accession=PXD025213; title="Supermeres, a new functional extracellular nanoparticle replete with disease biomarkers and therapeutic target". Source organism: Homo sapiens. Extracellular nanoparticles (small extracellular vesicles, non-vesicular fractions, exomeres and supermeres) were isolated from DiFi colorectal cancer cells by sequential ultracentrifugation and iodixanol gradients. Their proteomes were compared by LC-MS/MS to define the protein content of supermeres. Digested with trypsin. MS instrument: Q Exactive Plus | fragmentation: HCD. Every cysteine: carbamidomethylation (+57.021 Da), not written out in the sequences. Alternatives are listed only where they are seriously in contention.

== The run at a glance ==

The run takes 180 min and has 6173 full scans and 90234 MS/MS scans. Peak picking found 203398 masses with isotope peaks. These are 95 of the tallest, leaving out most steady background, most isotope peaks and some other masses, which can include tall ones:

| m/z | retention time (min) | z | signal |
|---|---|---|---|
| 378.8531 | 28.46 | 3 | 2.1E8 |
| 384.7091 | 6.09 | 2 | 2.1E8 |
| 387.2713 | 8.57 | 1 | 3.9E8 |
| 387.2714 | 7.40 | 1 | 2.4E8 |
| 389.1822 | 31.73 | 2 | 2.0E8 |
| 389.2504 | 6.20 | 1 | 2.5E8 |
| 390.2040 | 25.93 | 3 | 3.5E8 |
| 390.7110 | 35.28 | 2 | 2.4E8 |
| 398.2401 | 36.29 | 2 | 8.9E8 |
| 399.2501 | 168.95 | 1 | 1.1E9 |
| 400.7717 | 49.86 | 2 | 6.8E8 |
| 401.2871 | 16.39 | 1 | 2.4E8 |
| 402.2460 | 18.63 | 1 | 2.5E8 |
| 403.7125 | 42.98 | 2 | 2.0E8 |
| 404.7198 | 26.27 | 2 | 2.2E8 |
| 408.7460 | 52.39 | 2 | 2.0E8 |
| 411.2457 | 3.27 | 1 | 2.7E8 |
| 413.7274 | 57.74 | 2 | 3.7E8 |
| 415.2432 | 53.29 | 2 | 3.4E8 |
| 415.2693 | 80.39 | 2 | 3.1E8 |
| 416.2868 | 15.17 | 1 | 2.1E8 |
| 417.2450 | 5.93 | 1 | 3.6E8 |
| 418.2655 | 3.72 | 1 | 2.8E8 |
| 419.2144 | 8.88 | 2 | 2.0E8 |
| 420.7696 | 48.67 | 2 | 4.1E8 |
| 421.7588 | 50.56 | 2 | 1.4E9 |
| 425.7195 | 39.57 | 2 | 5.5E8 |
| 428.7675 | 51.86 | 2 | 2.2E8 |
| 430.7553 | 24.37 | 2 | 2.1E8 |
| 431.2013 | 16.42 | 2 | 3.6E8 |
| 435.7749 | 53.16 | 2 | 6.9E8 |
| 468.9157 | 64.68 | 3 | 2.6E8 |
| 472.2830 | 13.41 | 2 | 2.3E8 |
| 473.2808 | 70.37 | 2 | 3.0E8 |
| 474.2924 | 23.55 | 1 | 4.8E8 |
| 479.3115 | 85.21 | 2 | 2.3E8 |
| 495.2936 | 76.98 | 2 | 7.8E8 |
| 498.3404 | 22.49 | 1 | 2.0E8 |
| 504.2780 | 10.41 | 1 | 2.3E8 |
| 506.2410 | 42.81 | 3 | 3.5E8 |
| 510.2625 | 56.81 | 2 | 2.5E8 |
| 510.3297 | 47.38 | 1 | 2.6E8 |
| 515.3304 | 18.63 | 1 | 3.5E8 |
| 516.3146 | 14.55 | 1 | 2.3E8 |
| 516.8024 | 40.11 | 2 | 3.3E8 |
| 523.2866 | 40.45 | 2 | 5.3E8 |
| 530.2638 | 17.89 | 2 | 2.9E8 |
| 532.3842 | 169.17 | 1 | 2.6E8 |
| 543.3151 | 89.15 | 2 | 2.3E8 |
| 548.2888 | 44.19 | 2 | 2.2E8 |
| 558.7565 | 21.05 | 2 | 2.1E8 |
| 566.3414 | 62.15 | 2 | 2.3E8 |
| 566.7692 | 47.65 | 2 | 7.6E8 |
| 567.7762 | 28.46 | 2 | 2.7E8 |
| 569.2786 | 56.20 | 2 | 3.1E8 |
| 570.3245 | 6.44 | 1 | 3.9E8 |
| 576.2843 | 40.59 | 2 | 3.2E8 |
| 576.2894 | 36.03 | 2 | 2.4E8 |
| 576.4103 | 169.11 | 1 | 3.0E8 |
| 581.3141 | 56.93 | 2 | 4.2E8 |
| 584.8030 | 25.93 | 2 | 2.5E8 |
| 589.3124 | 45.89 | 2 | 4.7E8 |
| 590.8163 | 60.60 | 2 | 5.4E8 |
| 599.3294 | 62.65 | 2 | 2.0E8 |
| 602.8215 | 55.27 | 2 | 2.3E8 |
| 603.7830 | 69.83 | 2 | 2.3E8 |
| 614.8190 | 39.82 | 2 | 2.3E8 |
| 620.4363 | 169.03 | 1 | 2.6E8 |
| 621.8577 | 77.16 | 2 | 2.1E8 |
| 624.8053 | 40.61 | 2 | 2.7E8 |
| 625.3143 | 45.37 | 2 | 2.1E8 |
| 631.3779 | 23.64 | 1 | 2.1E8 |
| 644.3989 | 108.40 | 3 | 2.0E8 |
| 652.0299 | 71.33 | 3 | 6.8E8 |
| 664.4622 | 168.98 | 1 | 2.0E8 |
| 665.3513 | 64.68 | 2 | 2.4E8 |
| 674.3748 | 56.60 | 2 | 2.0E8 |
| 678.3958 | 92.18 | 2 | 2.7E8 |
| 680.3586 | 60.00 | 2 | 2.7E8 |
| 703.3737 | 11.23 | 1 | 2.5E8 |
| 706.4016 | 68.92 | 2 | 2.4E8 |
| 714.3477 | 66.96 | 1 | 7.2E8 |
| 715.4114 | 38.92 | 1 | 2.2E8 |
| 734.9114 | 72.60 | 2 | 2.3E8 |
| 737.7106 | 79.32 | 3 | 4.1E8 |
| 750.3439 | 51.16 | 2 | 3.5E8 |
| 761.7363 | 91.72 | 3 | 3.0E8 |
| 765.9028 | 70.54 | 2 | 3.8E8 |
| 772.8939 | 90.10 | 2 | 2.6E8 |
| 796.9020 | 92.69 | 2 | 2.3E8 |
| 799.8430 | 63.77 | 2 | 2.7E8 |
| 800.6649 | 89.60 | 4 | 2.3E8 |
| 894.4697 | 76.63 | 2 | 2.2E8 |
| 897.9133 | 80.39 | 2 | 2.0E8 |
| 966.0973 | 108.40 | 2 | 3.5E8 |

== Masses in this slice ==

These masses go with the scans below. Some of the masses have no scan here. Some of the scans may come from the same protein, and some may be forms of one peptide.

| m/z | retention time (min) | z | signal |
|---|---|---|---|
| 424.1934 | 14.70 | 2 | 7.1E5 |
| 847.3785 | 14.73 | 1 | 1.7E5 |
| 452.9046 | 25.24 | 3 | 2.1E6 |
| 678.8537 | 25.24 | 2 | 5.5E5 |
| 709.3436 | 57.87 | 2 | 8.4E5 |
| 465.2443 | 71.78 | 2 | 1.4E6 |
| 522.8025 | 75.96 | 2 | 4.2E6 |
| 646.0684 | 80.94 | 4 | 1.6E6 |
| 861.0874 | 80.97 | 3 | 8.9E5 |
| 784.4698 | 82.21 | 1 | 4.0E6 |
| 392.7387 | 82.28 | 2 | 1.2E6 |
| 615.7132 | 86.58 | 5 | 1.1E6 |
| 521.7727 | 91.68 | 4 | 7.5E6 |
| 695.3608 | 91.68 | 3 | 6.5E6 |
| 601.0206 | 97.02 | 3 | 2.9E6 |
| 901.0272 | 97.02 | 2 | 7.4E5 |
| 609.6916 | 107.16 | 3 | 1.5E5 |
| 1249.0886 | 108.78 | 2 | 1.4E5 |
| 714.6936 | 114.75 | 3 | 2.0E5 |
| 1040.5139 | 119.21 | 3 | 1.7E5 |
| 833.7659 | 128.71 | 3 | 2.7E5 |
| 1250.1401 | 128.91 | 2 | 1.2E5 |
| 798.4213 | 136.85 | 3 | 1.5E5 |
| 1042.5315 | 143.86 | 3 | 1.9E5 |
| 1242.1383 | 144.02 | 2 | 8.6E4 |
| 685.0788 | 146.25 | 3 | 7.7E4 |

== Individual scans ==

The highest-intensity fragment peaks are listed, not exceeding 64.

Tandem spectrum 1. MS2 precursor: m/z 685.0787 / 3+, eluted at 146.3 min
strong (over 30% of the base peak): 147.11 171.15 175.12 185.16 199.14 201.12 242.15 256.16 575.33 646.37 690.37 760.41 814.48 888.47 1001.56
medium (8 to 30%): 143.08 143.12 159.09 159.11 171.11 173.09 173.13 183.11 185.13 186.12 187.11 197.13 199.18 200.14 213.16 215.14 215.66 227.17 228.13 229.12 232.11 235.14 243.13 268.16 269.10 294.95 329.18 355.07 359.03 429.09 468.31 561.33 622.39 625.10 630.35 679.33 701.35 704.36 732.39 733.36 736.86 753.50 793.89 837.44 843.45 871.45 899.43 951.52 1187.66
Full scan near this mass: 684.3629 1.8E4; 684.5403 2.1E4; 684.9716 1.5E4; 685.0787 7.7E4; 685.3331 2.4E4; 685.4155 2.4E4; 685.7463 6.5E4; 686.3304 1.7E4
Annotation: 175.12 y1 +R | 575.33 y5 | 646.37 y6 +A | 760.41 y7 +N | 888.47 y8 +Q | 1001.56 y9 +L | 1187.66 y11 +SV | 199.14 b2 +VV | 753.50 b7 | 871.45 y8-NH3 | 268.16 b3-H2O | 622.39 b6-H2O | 171.15 a2 | 329.18 internal SLQ
Candidates:
* VVSLQLLLSVLQNAGPVFR: 0.99
Protein: Brefeldin A-inhibited guanine nucleotide-exchange protein 2 (ARFGEF2, Q9Y6D5)

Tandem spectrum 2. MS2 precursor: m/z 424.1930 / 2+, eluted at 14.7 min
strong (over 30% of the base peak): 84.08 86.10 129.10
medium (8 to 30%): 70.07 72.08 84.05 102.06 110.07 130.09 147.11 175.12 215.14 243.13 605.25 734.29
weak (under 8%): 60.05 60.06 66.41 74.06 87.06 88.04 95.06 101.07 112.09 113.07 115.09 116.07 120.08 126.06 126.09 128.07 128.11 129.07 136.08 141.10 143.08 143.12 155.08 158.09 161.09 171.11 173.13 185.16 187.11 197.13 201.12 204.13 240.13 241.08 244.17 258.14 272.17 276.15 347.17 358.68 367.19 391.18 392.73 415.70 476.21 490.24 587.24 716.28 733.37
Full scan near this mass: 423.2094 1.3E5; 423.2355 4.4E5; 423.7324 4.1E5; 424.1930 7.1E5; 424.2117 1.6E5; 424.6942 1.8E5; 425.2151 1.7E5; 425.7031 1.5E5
Annotation: 175.12 y1 +R | 347.17 y3 +GD | 476.21 y4 +E | 605.25 y5 +E | 243.13 b2 +LE | 158.09 y1-NH3 | 587.24 y5-H2O | 716.28 y6-H2O | 215.14 a2 | 84.05 imm E-H2O | 86.10 imm L/I | 88.04 imm D | 102.06 imm E | 112.09 imm R-NH3
Candidates:
* LEEEGDR: 0.99
Protein: Cullin-4A (CUL4A, Q13619)

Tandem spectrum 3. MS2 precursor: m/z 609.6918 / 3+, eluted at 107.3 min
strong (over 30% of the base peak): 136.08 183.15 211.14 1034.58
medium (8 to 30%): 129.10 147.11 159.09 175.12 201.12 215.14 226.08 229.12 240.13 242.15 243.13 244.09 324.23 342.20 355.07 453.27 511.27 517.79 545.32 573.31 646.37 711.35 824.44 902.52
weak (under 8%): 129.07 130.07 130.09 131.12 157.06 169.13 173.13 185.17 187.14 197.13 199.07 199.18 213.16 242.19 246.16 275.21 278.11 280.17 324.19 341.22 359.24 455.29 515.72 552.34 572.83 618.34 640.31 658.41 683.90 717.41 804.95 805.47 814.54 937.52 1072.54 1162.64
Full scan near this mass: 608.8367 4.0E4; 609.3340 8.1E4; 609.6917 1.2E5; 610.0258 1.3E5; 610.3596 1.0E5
Annotation: 175.12 y1 +R | 246.16 y2 +A | 511.27 y4 +HQ | 640.31 y5 +E | 711.35 y6 +A | 824.44 y7 +I | 937.52 y8 +L | 1034.58 y9 +P | 517.79 y9++ | 1162.64 y10 +Q | 211.14 b2 +[Delta:H(2)C(2)]-AL | 324.23 b3 +I | 453.27 b4 +E | 552.34 b5 +V | 183.15 a2 | 185.17 internal VL-CO | 201.12 internal EV-CO | 213.16 internal VL | 215.14 internal IE-CO | 229.12 internal EV | 242.15 internal LQ | 243.13 internal IE | 324.19 internal IEV-H2O | 341.22 internal VLQ | 342.20 internal IEV | 455.29 internal LIEV
Candidates:
* [Delta:H(2)C(2)]-ALIEVLQPLIAEHQAR: 0.85
* other: 0.15
Protein: Tryptophan--tRNA ligase, cytoplasmic (WARS1, P23381)

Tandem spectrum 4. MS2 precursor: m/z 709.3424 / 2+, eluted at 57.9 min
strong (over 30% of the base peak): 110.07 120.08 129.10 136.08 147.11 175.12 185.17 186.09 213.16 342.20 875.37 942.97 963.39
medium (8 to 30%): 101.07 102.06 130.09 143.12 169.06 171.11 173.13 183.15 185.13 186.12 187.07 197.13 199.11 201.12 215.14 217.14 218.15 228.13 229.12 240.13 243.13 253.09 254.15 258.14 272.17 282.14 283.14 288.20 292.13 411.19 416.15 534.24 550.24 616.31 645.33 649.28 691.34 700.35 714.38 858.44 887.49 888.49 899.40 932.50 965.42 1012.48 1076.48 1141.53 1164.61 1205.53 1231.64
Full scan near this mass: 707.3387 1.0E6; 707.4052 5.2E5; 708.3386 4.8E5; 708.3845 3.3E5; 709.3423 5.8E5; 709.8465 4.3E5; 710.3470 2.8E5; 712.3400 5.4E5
Annotation: 175.12 y1 +R | 550.24 y4 +NM[Oxidation]N | 963.39 y7 +SYY | 1076.48 y8 +I | 1205.53 y9 +E | 213.16 b2 +IV | 342.20 b3 +E | 899.40 y7-CH4SO | 1012.48 y8-CH4SO | 1141.53 y9-CH4SO | 185.17 a2 | 102.06 imm E | 136.08 imm Y
Candidates:
* IVEISYYNM[Oxidation]NR: 0.99
Protein: Brefeldin A-inhibited guanine nucleotide-exchange protein 2 (ARFGEF2, Q9Y6D5)

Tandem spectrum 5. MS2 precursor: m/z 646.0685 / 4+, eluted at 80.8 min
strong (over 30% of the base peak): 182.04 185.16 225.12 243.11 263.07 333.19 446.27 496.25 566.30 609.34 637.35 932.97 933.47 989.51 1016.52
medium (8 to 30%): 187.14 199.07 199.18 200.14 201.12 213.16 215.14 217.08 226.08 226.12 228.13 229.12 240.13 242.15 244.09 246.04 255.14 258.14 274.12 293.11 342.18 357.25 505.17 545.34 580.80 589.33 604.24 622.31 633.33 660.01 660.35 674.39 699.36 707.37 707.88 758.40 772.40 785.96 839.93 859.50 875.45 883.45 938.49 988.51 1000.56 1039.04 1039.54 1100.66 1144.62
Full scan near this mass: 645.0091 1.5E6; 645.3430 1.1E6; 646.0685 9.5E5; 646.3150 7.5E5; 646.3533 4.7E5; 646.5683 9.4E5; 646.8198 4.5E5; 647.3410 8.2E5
Annotation: 333.19 y3 +TGR | 496.25 y4 +Y | 609.34 y5 +L | 772.40 y6 +Y | 1016.52 y8 +PF | 1144.62 y9 +K | 758.40 y12++ +ENK | 839.93 y13++ +Y | 875.45 y14++ +A | 932.97 y15++ +D | 622.31 y15+++ | 989.51 y16++ +L | 660.01 y16+++ | 1039.04 y17++ +V | 263.07 b2 +DM[Oxidation] | 505.17 b4 +NQ | 604.24 b5 +V | 199.07 b2-CH4SO | 342.18 internal NQV | 660.35 y16+++ iso1 | 933.47 y15++ iso1 | 1039.54 y17++ iso1
Candidates:
* DM[Oxidation]NQVLDAYENKKPFYLYTGR: 0.99
Protein: Tryptophan--tRNA ligase, cytoplasmic (WARS1, P23381)

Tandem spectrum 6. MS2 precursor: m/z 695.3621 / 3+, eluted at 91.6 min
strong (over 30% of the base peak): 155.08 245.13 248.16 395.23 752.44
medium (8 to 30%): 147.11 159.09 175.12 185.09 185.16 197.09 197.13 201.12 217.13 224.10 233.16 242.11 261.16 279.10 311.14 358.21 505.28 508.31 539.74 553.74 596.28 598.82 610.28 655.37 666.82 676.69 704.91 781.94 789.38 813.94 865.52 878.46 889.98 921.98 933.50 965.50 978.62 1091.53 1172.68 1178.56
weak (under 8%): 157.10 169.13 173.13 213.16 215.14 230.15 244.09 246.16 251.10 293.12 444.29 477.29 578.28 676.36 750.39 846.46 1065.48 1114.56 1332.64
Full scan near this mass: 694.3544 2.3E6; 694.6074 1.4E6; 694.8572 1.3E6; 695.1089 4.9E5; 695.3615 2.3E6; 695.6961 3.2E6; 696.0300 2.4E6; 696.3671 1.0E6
Annotation: 147.11 y1 +K | 248.16 y2 +T | 395.23 y3 +F | 508.31 y4 +I | 752.44 y6 +PF | 865.52 y7 +I | 1172.68 y10 +GHL | 704.91 y12++ +HV | 813.94 y14++ +AM[Oxidation] | 878.46 y15++ +E | 921.98 y16++ +S | 965.50 y17++ +S | 676.36 y18+++ +P | 155.08 b2 +GP | 242.11 b3 +S | 553.74 b11++ | 610.28 b12++ +L | 1332.64 b13 +I | 666.82 b13++ | 230.15 y2-H2O | 781.94 y14-CH4SO++ | 889.98 y16-CH4SO++ | 933.50 y17-CH4SO++ | 224.10 b3-H2O | 311.14 b4-H2O | 157.10 internal VG | 185.09 internal PS | 217.13 internal PF-CO | 233.16 internal FI-CO | 245.13 internal PF | 261.16 internal FI | 358.21 internal IPF | 505.28 internal PFIF | 676.69 y18+++ iso1
Candidates:
* GPSSEAM[Oxidation]HVGHLIPFIFTK: 0.99
Protein: Tryptophan--tRNA ligase, cytoplasmic (WARS1, P23381)

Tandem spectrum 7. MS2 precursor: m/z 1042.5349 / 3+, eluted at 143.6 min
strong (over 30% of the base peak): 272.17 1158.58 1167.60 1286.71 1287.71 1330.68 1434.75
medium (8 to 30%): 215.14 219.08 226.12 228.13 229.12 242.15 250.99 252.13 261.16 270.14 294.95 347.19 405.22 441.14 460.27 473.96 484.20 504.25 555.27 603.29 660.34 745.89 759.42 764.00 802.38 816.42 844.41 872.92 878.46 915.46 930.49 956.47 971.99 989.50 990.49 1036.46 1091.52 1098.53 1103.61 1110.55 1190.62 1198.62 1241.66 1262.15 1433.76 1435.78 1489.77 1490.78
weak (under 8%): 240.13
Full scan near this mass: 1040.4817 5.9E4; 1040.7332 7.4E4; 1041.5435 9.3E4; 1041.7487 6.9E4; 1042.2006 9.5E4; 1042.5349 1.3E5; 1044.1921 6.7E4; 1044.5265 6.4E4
Annotation: -
Candidates: not identified

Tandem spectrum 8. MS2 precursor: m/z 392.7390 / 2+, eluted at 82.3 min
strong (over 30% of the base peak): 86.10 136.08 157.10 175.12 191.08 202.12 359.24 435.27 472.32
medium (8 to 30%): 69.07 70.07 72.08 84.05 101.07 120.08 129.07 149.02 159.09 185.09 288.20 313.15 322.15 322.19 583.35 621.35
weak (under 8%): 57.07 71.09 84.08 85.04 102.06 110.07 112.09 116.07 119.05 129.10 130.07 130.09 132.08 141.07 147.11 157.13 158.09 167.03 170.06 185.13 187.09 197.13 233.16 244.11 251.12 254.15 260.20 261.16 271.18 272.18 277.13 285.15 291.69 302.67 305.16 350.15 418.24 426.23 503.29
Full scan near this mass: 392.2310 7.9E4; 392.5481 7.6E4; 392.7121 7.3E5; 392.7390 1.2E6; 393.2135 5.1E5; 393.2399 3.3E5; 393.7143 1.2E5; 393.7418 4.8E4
Annotation: 175.12 y1 +R | 288.20 y2 +I | 359.24 y3 +A | 472.32 y4 +L | 185.09 b2 +[Acetyl]-AA | 313.15 b3 +Q | 426.23 b4 +L | 158.09 y1-NH3 | 271.18 y2-NH3 | 583.35 y5-NH3 | 157.10 a2 | 285.15 a3 | 84.05 imm Q-NH3 | 86.10 imm L/I | 101.07 imm Q | 112.09 imm R-NH3
Candidates:
* [Acetyl]-AAQLAIR: 0.85
* other: 0.15
Protein: Large ribosomal subunit protein eL32 (RPL32, P62910)

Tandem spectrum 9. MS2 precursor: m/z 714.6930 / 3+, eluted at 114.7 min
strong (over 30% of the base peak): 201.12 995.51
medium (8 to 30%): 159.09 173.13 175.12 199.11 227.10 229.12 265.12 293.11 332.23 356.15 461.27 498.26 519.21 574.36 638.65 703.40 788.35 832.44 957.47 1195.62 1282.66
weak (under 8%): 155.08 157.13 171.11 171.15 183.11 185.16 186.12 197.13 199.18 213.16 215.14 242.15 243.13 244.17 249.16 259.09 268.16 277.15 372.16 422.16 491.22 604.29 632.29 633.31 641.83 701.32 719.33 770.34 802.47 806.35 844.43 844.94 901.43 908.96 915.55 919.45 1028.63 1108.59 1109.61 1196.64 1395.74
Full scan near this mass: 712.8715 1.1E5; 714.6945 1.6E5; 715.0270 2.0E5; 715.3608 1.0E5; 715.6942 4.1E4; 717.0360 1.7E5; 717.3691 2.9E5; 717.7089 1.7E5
Annotation: 332.23 y3 +GKK | 461.27 y4 +E | 574.36 y5 +I | 703.40 y6 +E | 832.44 y7 +E | 995.51 y8 +Y | 498.26 y8++ | 1108.59 y9 +I | 1195.62 y10 +S | 1282.66 y11 +S | 641.83 y11++ | 1395.74 y12 +L | 844.43 y14++ +EY | 957.47 y16++ +PE | 638.65 y16+++ | 229.12 b2 +DL | 201.12 a2 | 186.12 internal GK | 199.11 internal PE-CO | 215.14 internal EI-CO | 227.10 internal PE | 243.13 internal EI | 249.16 internal YL-CO | 259.09 internal EE | 265.12 internal EY-CO | 277.15 internal YL | 293.11 internal EY | 356.15 internal PEE | 422.16 internal EEY | 519.21 internal PEEY | 632.29 internal PEEYL | 719.33 internal PEEYLS
Candidates:
* DLPEEYLSSIYEEIEGKK: 0.99
Protein: Brefeldin A-inhibited guanine nucleotide-exchange protein 2 (ARFGEF2, Q9Y6D5)

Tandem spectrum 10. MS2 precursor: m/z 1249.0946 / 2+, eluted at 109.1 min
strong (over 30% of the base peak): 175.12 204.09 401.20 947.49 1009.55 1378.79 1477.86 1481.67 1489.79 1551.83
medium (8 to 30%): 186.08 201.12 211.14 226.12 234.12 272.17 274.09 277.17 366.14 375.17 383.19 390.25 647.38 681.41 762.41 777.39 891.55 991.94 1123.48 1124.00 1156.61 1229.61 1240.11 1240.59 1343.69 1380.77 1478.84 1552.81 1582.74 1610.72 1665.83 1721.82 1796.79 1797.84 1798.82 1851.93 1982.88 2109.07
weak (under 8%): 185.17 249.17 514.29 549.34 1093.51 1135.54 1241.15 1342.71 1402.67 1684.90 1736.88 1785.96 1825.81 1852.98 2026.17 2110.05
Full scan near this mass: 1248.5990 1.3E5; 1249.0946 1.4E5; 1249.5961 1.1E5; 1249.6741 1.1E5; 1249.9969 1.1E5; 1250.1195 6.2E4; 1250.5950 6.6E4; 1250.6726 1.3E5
Annotation: 175.12 y1 +R | 1481.67 y12 | 1610.72 y13 +E | 1796.79 y14 +W | 1982.88 y15 +W | 991.94 y15++ | 401.20 b4 | 514.29 b5 +I | 383.19 b4-H2O | 201.12 a2
Candidates:
* IDTAIWWEPTGHTFFFQEDR isolated at M+1: 0.90
Protein: Matrix metalloproteinase-15 (MMP15, P51511)

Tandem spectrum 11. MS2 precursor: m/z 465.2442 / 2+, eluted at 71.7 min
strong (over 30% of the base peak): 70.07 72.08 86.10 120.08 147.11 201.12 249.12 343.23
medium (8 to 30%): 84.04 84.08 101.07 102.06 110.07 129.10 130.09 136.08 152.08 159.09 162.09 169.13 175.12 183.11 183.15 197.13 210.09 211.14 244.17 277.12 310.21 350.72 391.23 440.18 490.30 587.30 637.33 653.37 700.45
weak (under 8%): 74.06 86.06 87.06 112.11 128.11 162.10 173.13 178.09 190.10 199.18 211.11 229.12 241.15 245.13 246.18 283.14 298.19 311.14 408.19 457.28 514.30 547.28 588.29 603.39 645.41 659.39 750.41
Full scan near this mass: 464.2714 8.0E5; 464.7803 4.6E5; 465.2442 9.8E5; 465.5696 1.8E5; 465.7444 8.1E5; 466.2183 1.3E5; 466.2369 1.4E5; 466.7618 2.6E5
Annotation: 147.11 y1 +K | 246.18 y2 +V | 343.23 y3 +P | 229.12 b2 +EV | 129.10 y1-H2O | 130.09 y1-NH3 | 211.11 b2-H2O | 102.06 a1 | 201.12 a2 | 70.07 imm P | 72.08 imm V | 84.04 imm E-H2O | 84.08 imm K-NH3 | 87.06 imm N
Candidates:
* EVPM[Oxidation]NPVK: 0.98
Protein: Interferon regulatory factor 6 (IRF6, O14896)

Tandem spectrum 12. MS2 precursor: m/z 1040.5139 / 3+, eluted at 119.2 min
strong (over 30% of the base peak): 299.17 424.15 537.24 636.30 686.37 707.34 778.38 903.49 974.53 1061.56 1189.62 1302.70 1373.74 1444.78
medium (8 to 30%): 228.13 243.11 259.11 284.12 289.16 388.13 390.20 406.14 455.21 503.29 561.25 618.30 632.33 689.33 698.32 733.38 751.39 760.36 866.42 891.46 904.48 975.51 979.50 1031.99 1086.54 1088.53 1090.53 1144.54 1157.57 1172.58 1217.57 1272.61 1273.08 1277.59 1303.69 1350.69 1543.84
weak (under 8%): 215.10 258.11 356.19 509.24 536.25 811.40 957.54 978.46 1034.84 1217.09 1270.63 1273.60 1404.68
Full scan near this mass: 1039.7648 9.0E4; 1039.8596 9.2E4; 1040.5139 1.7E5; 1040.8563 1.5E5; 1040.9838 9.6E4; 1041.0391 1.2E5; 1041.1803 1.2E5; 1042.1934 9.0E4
Annotation: 698.32 y5 | 811.40 y6 +L | 1086.54 y8 +QF | 1157.57 y9 +A | 1270.63 y10 +I | 1088.53 y19++ | 1217.09 y21++ +EQ | 299.17 b3 +GIQ | 1272.61 y22-NH3++ | 1034.84 precursor-NH3+++
Candidates:
* GIQFLQEQGM[Oxidation]LGTSVEDIAQFLHQEER: 0.90
Protein: Brefeldin A-inhibited guanine nucleotide-exchange protein 2 (ARFGEF2, Q9Y6D5)

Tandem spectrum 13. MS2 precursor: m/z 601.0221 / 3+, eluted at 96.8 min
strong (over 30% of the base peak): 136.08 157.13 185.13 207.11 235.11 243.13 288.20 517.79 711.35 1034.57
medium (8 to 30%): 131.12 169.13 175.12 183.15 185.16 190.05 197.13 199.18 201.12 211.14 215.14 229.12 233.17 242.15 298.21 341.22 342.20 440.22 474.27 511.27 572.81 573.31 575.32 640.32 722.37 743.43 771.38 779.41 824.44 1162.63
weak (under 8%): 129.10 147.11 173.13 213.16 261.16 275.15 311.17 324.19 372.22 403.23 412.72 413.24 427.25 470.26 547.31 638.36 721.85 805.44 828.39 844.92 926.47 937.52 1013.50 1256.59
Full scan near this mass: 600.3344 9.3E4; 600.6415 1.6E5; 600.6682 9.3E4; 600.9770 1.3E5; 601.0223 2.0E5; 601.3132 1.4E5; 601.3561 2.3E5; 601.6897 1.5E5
Compared with scan 3, this peptide measures about 26.01 Da lighter. Shared peaks include scan 3's y4, y5, y6, y7, y8, y9, y9++ and y10. Moved by the same mass: that scan's b2 to 185.13, b3 to 298.21, b4 to 427.25.
Annotation: 175.12 y1 +R | 511.27 y4 +HQA | 640.32 y5 +E | 711.35 y6 +A | 824.44 y7 +I | 412.72 y7++ | 937.52 y8 +L | 1034.57 y9 +P | 517.79 y9++ | 1162.63 y10 +Q | 638.36 y11++ +L | 185.13 b2 +AL | 298.21 b3 +I | 427.25 b4 +E | 572.81 y10-H2O++ | 573.31 y10-NH3++ | 157.13 a2 | 183.15 internal PL-CO | 185.16 internal VL-CO | 201.12 internal EV-CO | 211.14 internal PL | 213.16 internal VL | 215.14 internal IE-CO | 229.12 internal EV | 242.15 internal LQ | 243.13 internal IE | 324.19 internal IEV-H2O | 341.22 internal VLQ | 342.20 internal IEV | 470.26 internal EVLQ
Candidates:
* ALIEVLQPLIAEHQAR: 0.99
Protein: Tryptophan--tRNA ligase, cytoplasmic (WARS1, P23381)
Likely co-fragmented peptide: AYLPVNESFGFTADLR/3 at m/z 600.64, with 235.11 b2 | 288.20 y2 | 403.23 y3 | 474.27 y4 | 575.32 y5 | 779.41 y7 | 926.47 y8 | 1256.59 y11

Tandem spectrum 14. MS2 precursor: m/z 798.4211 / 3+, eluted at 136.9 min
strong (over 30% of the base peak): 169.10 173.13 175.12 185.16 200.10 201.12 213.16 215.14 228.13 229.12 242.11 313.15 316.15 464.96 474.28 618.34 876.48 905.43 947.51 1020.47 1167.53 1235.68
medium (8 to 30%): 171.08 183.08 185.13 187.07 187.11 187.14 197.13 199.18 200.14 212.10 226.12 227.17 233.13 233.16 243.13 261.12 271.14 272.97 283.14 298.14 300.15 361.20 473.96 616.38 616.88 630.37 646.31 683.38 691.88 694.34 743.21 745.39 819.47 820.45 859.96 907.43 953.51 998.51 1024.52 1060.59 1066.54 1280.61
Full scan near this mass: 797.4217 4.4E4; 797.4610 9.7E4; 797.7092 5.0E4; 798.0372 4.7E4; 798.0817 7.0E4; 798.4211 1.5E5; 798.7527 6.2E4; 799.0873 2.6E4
Annotation: 819.47 y7 | 876.48 y8 +G | 947.51 y9 +A | 171.08 b2 +[Acetyl]-AG | 242.11 b3 +A | 313.15 b4 +A
Candidates:
* [Acetyl]-AGAAPYVQAFDSLLAGPVAEYLK: 0.40
* other: 0.60
Protein: Adenylyl cyclase-associated protein 1 (CAP1, Q01518), if the peptide is right

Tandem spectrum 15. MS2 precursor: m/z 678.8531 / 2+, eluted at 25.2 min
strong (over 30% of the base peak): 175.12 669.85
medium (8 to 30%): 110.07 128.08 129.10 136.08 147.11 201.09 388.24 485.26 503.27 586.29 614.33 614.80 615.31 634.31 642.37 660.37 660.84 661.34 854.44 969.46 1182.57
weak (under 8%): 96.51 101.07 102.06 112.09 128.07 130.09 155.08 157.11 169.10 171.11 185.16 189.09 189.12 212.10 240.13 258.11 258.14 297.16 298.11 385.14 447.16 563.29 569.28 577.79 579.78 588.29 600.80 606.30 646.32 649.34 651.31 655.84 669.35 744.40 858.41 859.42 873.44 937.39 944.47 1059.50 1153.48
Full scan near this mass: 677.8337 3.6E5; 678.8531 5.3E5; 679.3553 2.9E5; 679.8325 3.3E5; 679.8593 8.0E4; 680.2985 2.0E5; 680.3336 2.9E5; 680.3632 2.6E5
Annotation: 175.12 y1 +R | 388.24 y3 +GR | 503.27 y4 +D | 586.29 y12++ | 614.80 y13++ +G | 854.44 b10 | 969.46 b11 +D | 1182.57 b13 +GR | 157.11 y1-H2O | 485.26 y4-H2O | 577.79 y12-NH3++ | 606.30 y13-NH3++ | 169.10 b2-NH3 | 669.85 precursor-H2O++ | 155.08 internal GP | 212.10 internal GPG | 112.09 imm R-NH3 | 615.31 y13++ iso1
Candidates:
* KGPGAGSALDDGRR: 0.90
Protein: AP-2 complex subunit alpha-1 (AP2A1, O95782)
Likely co-fragmented peptide: AEVDAEKPGATDR/2 at m/z 679.83, with 201.09 b2 | 744.40 y7 | 873.44 y8 | 944.47 y9 | 1059.50 y10

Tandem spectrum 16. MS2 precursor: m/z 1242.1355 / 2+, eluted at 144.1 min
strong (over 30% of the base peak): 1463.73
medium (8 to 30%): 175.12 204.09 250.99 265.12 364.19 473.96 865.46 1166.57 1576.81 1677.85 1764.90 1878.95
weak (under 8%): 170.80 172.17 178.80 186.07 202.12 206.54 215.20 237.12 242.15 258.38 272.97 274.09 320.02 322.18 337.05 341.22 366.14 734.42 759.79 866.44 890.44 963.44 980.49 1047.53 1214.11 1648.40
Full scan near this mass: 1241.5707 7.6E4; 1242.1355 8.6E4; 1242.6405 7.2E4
Annotation: 175.12 y1 +R | 322.18 y2 +F | 734.42 y6 | 865.46 y7 +M | 980.49 y8 +D | 1166.57 y9 +W | 1463.73 y12 +PSI | 1576.81 y13 +L | 1677.85 y14 +T | 1764.90 y15 +S | 1878.95 y16 +N | 265.12 b2 +TY | 364.19 b3 +V | 890.44 b8-NH3 | 237.12 a2 | 242.15 internal LQ | 341.22 internal VLQ
Candidates:
* TYVLQNSTLPSIWDMGLELFR: 0.99
Protein: Cullin-4A (CUL4A, Q13619)

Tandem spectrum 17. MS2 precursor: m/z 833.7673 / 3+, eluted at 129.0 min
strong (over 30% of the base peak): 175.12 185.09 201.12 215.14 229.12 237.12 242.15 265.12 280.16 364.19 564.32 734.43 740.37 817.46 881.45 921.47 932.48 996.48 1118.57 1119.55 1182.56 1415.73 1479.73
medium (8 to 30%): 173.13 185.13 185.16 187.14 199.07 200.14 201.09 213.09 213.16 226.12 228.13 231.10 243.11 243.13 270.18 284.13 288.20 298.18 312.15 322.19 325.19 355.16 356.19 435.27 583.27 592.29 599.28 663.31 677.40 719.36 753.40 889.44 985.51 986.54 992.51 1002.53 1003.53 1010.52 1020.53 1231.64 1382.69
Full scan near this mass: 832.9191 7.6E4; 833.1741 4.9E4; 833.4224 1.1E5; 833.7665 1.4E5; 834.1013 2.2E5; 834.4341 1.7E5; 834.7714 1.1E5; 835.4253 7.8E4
Relative to scan 16, the neutral mass is about 16.02 Da heavier. The peaks in common include that scan's b2, b3, y1, y2 and y6. Shifted by that mass: that scan's y12 to 1479.73.
Annotation: 175.12 y1 +R | 322.19 y2 +F | 435.27 y3 +L | 564.32 y4 +E | 677.40 y5 +L | 734.43 y6 +G | 881.45 y7 +M[Oxidation] | 996.48 y8 +D | 1182.56 y9 +W | 1382.69 y11 +SI | 1479.73 y12 +P | 740.37 y12++ | 265.12 b2 +TY | 364.19 b3 +V | 719.36 b6 +LQN | 1020.53 b9 +STL | 817.46 y7-CH4SO | 932.48 y8-CH4SO | 1118.57 y9-CH4SO | 583.27 y9-NH3++ | 1231.64 y10-CH4SO | 1415.73 y12-CH4SO | 889.44 b8-H2O | 1002.53 b9-H2O | 237.12 a2 | 173.13 internal SI-CO | 185.09 internal PS | 185.16 internal VL-CO | 187.14 internal TL-CO | 201.12 internal SI | 213.16 internal VL | 215.14 internal TL | 242.15 internal LQ | 243.11 internal QN | 243.13 internal LE | 280.16 internal LPS-H2O | 298.18 internal LPS | 356.19 internal LQN | 1003.53 b9-H2O iso1
Candidates:
* TYVLQNSTLPSIWDM[Oxidation]GLELFR: 0.90
Protein: Cullin-4A (CUL4A, Q13619)

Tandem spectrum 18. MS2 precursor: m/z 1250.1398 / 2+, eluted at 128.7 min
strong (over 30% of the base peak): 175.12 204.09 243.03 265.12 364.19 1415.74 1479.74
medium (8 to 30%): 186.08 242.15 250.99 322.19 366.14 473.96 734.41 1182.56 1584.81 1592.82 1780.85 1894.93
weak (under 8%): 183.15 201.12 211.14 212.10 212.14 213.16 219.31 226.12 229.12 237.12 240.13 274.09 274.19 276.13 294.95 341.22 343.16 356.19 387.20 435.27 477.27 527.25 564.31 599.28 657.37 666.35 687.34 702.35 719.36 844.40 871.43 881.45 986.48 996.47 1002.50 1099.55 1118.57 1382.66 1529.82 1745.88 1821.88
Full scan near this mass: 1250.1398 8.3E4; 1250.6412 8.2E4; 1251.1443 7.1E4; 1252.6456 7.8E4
Same neutral mass as scan 17, in a different charge state and at about the same time. Recurring here: scan 17's y3, y4, y6, y7, y8, y9, y11 and y12.
Annotation: 175.12 y1 +R | 322.19 y2 +F | 435.27 y3 +L | 564.31 y4 +E | 734.41 y6 +GL | 881.45 y7 +M[Oxidation] | 996.47 y8 +D | 1182.56 y9 +W | 1382.66 y11 +SI | 1479.74 y12 +P | 1592.82 y13 +L | 1894.93 y16 +NST | 265.12 b2 +TY | 364.19 b3 +V | 477.27 b4 +L | 719.36 b6 +QN | 1118.57 y9-CH4SO | 702.35 b6-NH3 | 237.12 a2 | 183.15 internal LP-CO | 201.12 internal SI | 211.14 internal LP | 213.16 internal VL | 242.15 internal LQ | 341.22 internal VLQ | 356.19 internal LQN | 387.20 internal SIW | 599.28 internal PSIWD
Candidates:
* TYVLQNSTLPSIWDM[Oxidation]GLELFR: 0.99
Protein: Cullin-4A (CUL4A, Q13619)

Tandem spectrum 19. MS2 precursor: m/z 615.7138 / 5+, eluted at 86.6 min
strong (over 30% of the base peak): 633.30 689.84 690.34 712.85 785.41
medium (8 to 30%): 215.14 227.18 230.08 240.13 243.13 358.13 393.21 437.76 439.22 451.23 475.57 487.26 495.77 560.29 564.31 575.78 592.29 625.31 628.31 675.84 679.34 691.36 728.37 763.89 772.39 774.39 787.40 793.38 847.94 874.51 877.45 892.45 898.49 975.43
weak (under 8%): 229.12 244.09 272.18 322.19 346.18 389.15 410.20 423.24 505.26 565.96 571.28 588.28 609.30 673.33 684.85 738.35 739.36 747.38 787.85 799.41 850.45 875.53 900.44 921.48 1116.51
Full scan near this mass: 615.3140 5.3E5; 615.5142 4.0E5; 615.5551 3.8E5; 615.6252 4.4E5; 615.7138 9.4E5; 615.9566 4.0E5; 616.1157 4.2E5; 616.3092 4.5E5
Annotation: 322.19 y2 +FR | 423.24 y3 +T | 560.29 y4 +H | 785.41 y6 +PQ | 393.21 y6++ | 898.49 y7 +L | 628.31 y10++ +NDQ | 684.85 y11++ +L | 728.37 y12++ +S | 763.89 y13++ +A | 799.41 y14++ +A | 847.94 y15++ +P | 592.29 b5 | 691.36 b6 +V | 346.18 b6++ | 877.45 b7 +W | 439.22 b7++ | 495.77 b8++ +L | 575.78 b9++ +C | 633.30 b10++ +D | 689.84 b11++ +L | 505.26 y8-NH3++ | 675.84 y11-H2O++ | 229.12 internal DL | 240.13 internal PAA | 244.09 internal DQ | 358.13 internal NDQ | 389.15 internal LCD | 690.34 b11++ iso1
Candidates:
* NRPSHVWLCDLPAASLNDQLPQHTFR isolated at M+2: 0.99
Protein: Geranylgeranyl transferase type-2 subunit alpha (RABGGTA, Q92696)

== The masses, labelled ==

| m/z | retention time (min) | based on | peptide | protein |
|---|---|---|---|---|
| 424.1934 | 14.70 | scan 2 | LEEEGDR | CUL4A |
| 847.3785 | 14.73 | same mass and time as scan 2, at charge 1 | LEEEGDR | CUL4A |
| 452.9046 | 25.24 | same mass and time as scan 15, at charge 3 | KGPGAGSALDDGRR | AP2A1 |
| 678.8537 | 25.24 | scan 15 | KGPGAGSALDDGRR | AP2A1 |
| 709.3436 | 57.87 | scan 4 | IVEISYYNM[Oxidation]NR | ARFGEF2 |
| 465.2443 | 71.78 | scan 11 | EVPM[Oxidation]NPVK | IRF6 |
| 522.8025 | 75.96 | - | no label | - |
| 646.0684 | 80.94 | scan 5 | DM[Oxidation]NQVLDAYENKKPFYLYTGR | WARS1 |
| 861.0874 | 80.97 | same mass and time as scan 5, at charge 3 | DM[Oxidation]NQVLDAYENKKPFYLYTGR | WARS1 |
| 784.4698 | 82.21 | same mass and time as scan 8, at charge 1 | [Acetyl]-AAQLAIR | RPL32 |
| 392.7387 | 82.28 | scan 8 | [Acetyl]-AAQLAIR | RPL32 |
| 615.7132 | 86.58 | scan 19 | NRPSHVWLCDLPAASLNDQLPQHTFR isolated at M+2 | RABGGTA |
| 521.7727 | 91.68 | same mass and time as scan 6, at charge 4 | GPSSEAM[Oxidation]HVGHLIPFIFTK | WARS1 |
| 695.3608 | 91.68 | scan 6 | GPSSEAM[Oxidation]HVGHLIPFIFTK | WARS1 |
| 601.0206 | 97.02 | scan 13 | ALIEVLQPLIAEHQAR | WARS1 |
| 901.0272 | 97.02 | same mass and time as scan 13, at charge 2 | ALIEVLQPLIAEHQAR | WARS1 |
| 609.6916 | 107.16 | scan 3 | [Delta:H(2)C(2)]-ALIEVLQPLIAEHQAR | WARS1 |
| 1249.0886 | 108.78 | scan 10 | IDTAIWWEPTGHTFFFQEDR isolated at M+1 | MMP15 |
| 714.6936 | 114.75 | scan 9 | DLPEEYLSSIYEEIEGKK | ARFGEF2 |
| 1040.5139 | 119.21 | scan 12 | GIQFLQEQGM[Oxidation]LGTSVEDIAQFLHQEER | ARFGEF2 |
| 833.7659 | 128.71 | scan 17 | TYVLQNSTLPSIWDM[Oxidation]GLELFR | CUL4A |
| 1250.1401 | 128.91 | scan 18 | TYVLQNSTLPSIWDM[Oxidation]GLELFR | CUL4A |
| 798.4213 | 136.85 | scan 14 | [Acetyl]-AGAAPYVQAFDSLLAGPVAEYLK (only a guess) | CAP1, if the peptide is right |
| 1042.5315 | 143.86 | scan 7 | no label | - |
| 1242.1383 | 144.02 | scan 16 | TYVLQNSTLPSIWDMGLELFR | CUL4A |
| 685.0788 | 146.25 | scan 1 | VVSLQLLLSVLQNAGPVFR | ARFGEF2 |

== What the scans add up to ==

- Scans 1, 4, 9 and 12: 4 peptides of Brefeldin A-inhibited guanine nucleotide-exchange protein 2 (ARFGEF2, Q9Y6D5). These scans cover residues 405-423, 661-687, 809-826 and 1116-1126 of its 1785 residues.
- Scans 2, 16, 17 and 18: 2 peptides of Cullin-4A (CUL4A, Q13619). These scans cover residues 159-179 and 267-273 of its 759 residues.
- Scans 3, 5, 6 and 13: 3 peptides of Tryptophan--tRNA ligase, cytoplasmic (WARS1, P23381). These scans cover residues 142-181 and 433-448 of its 471 residues.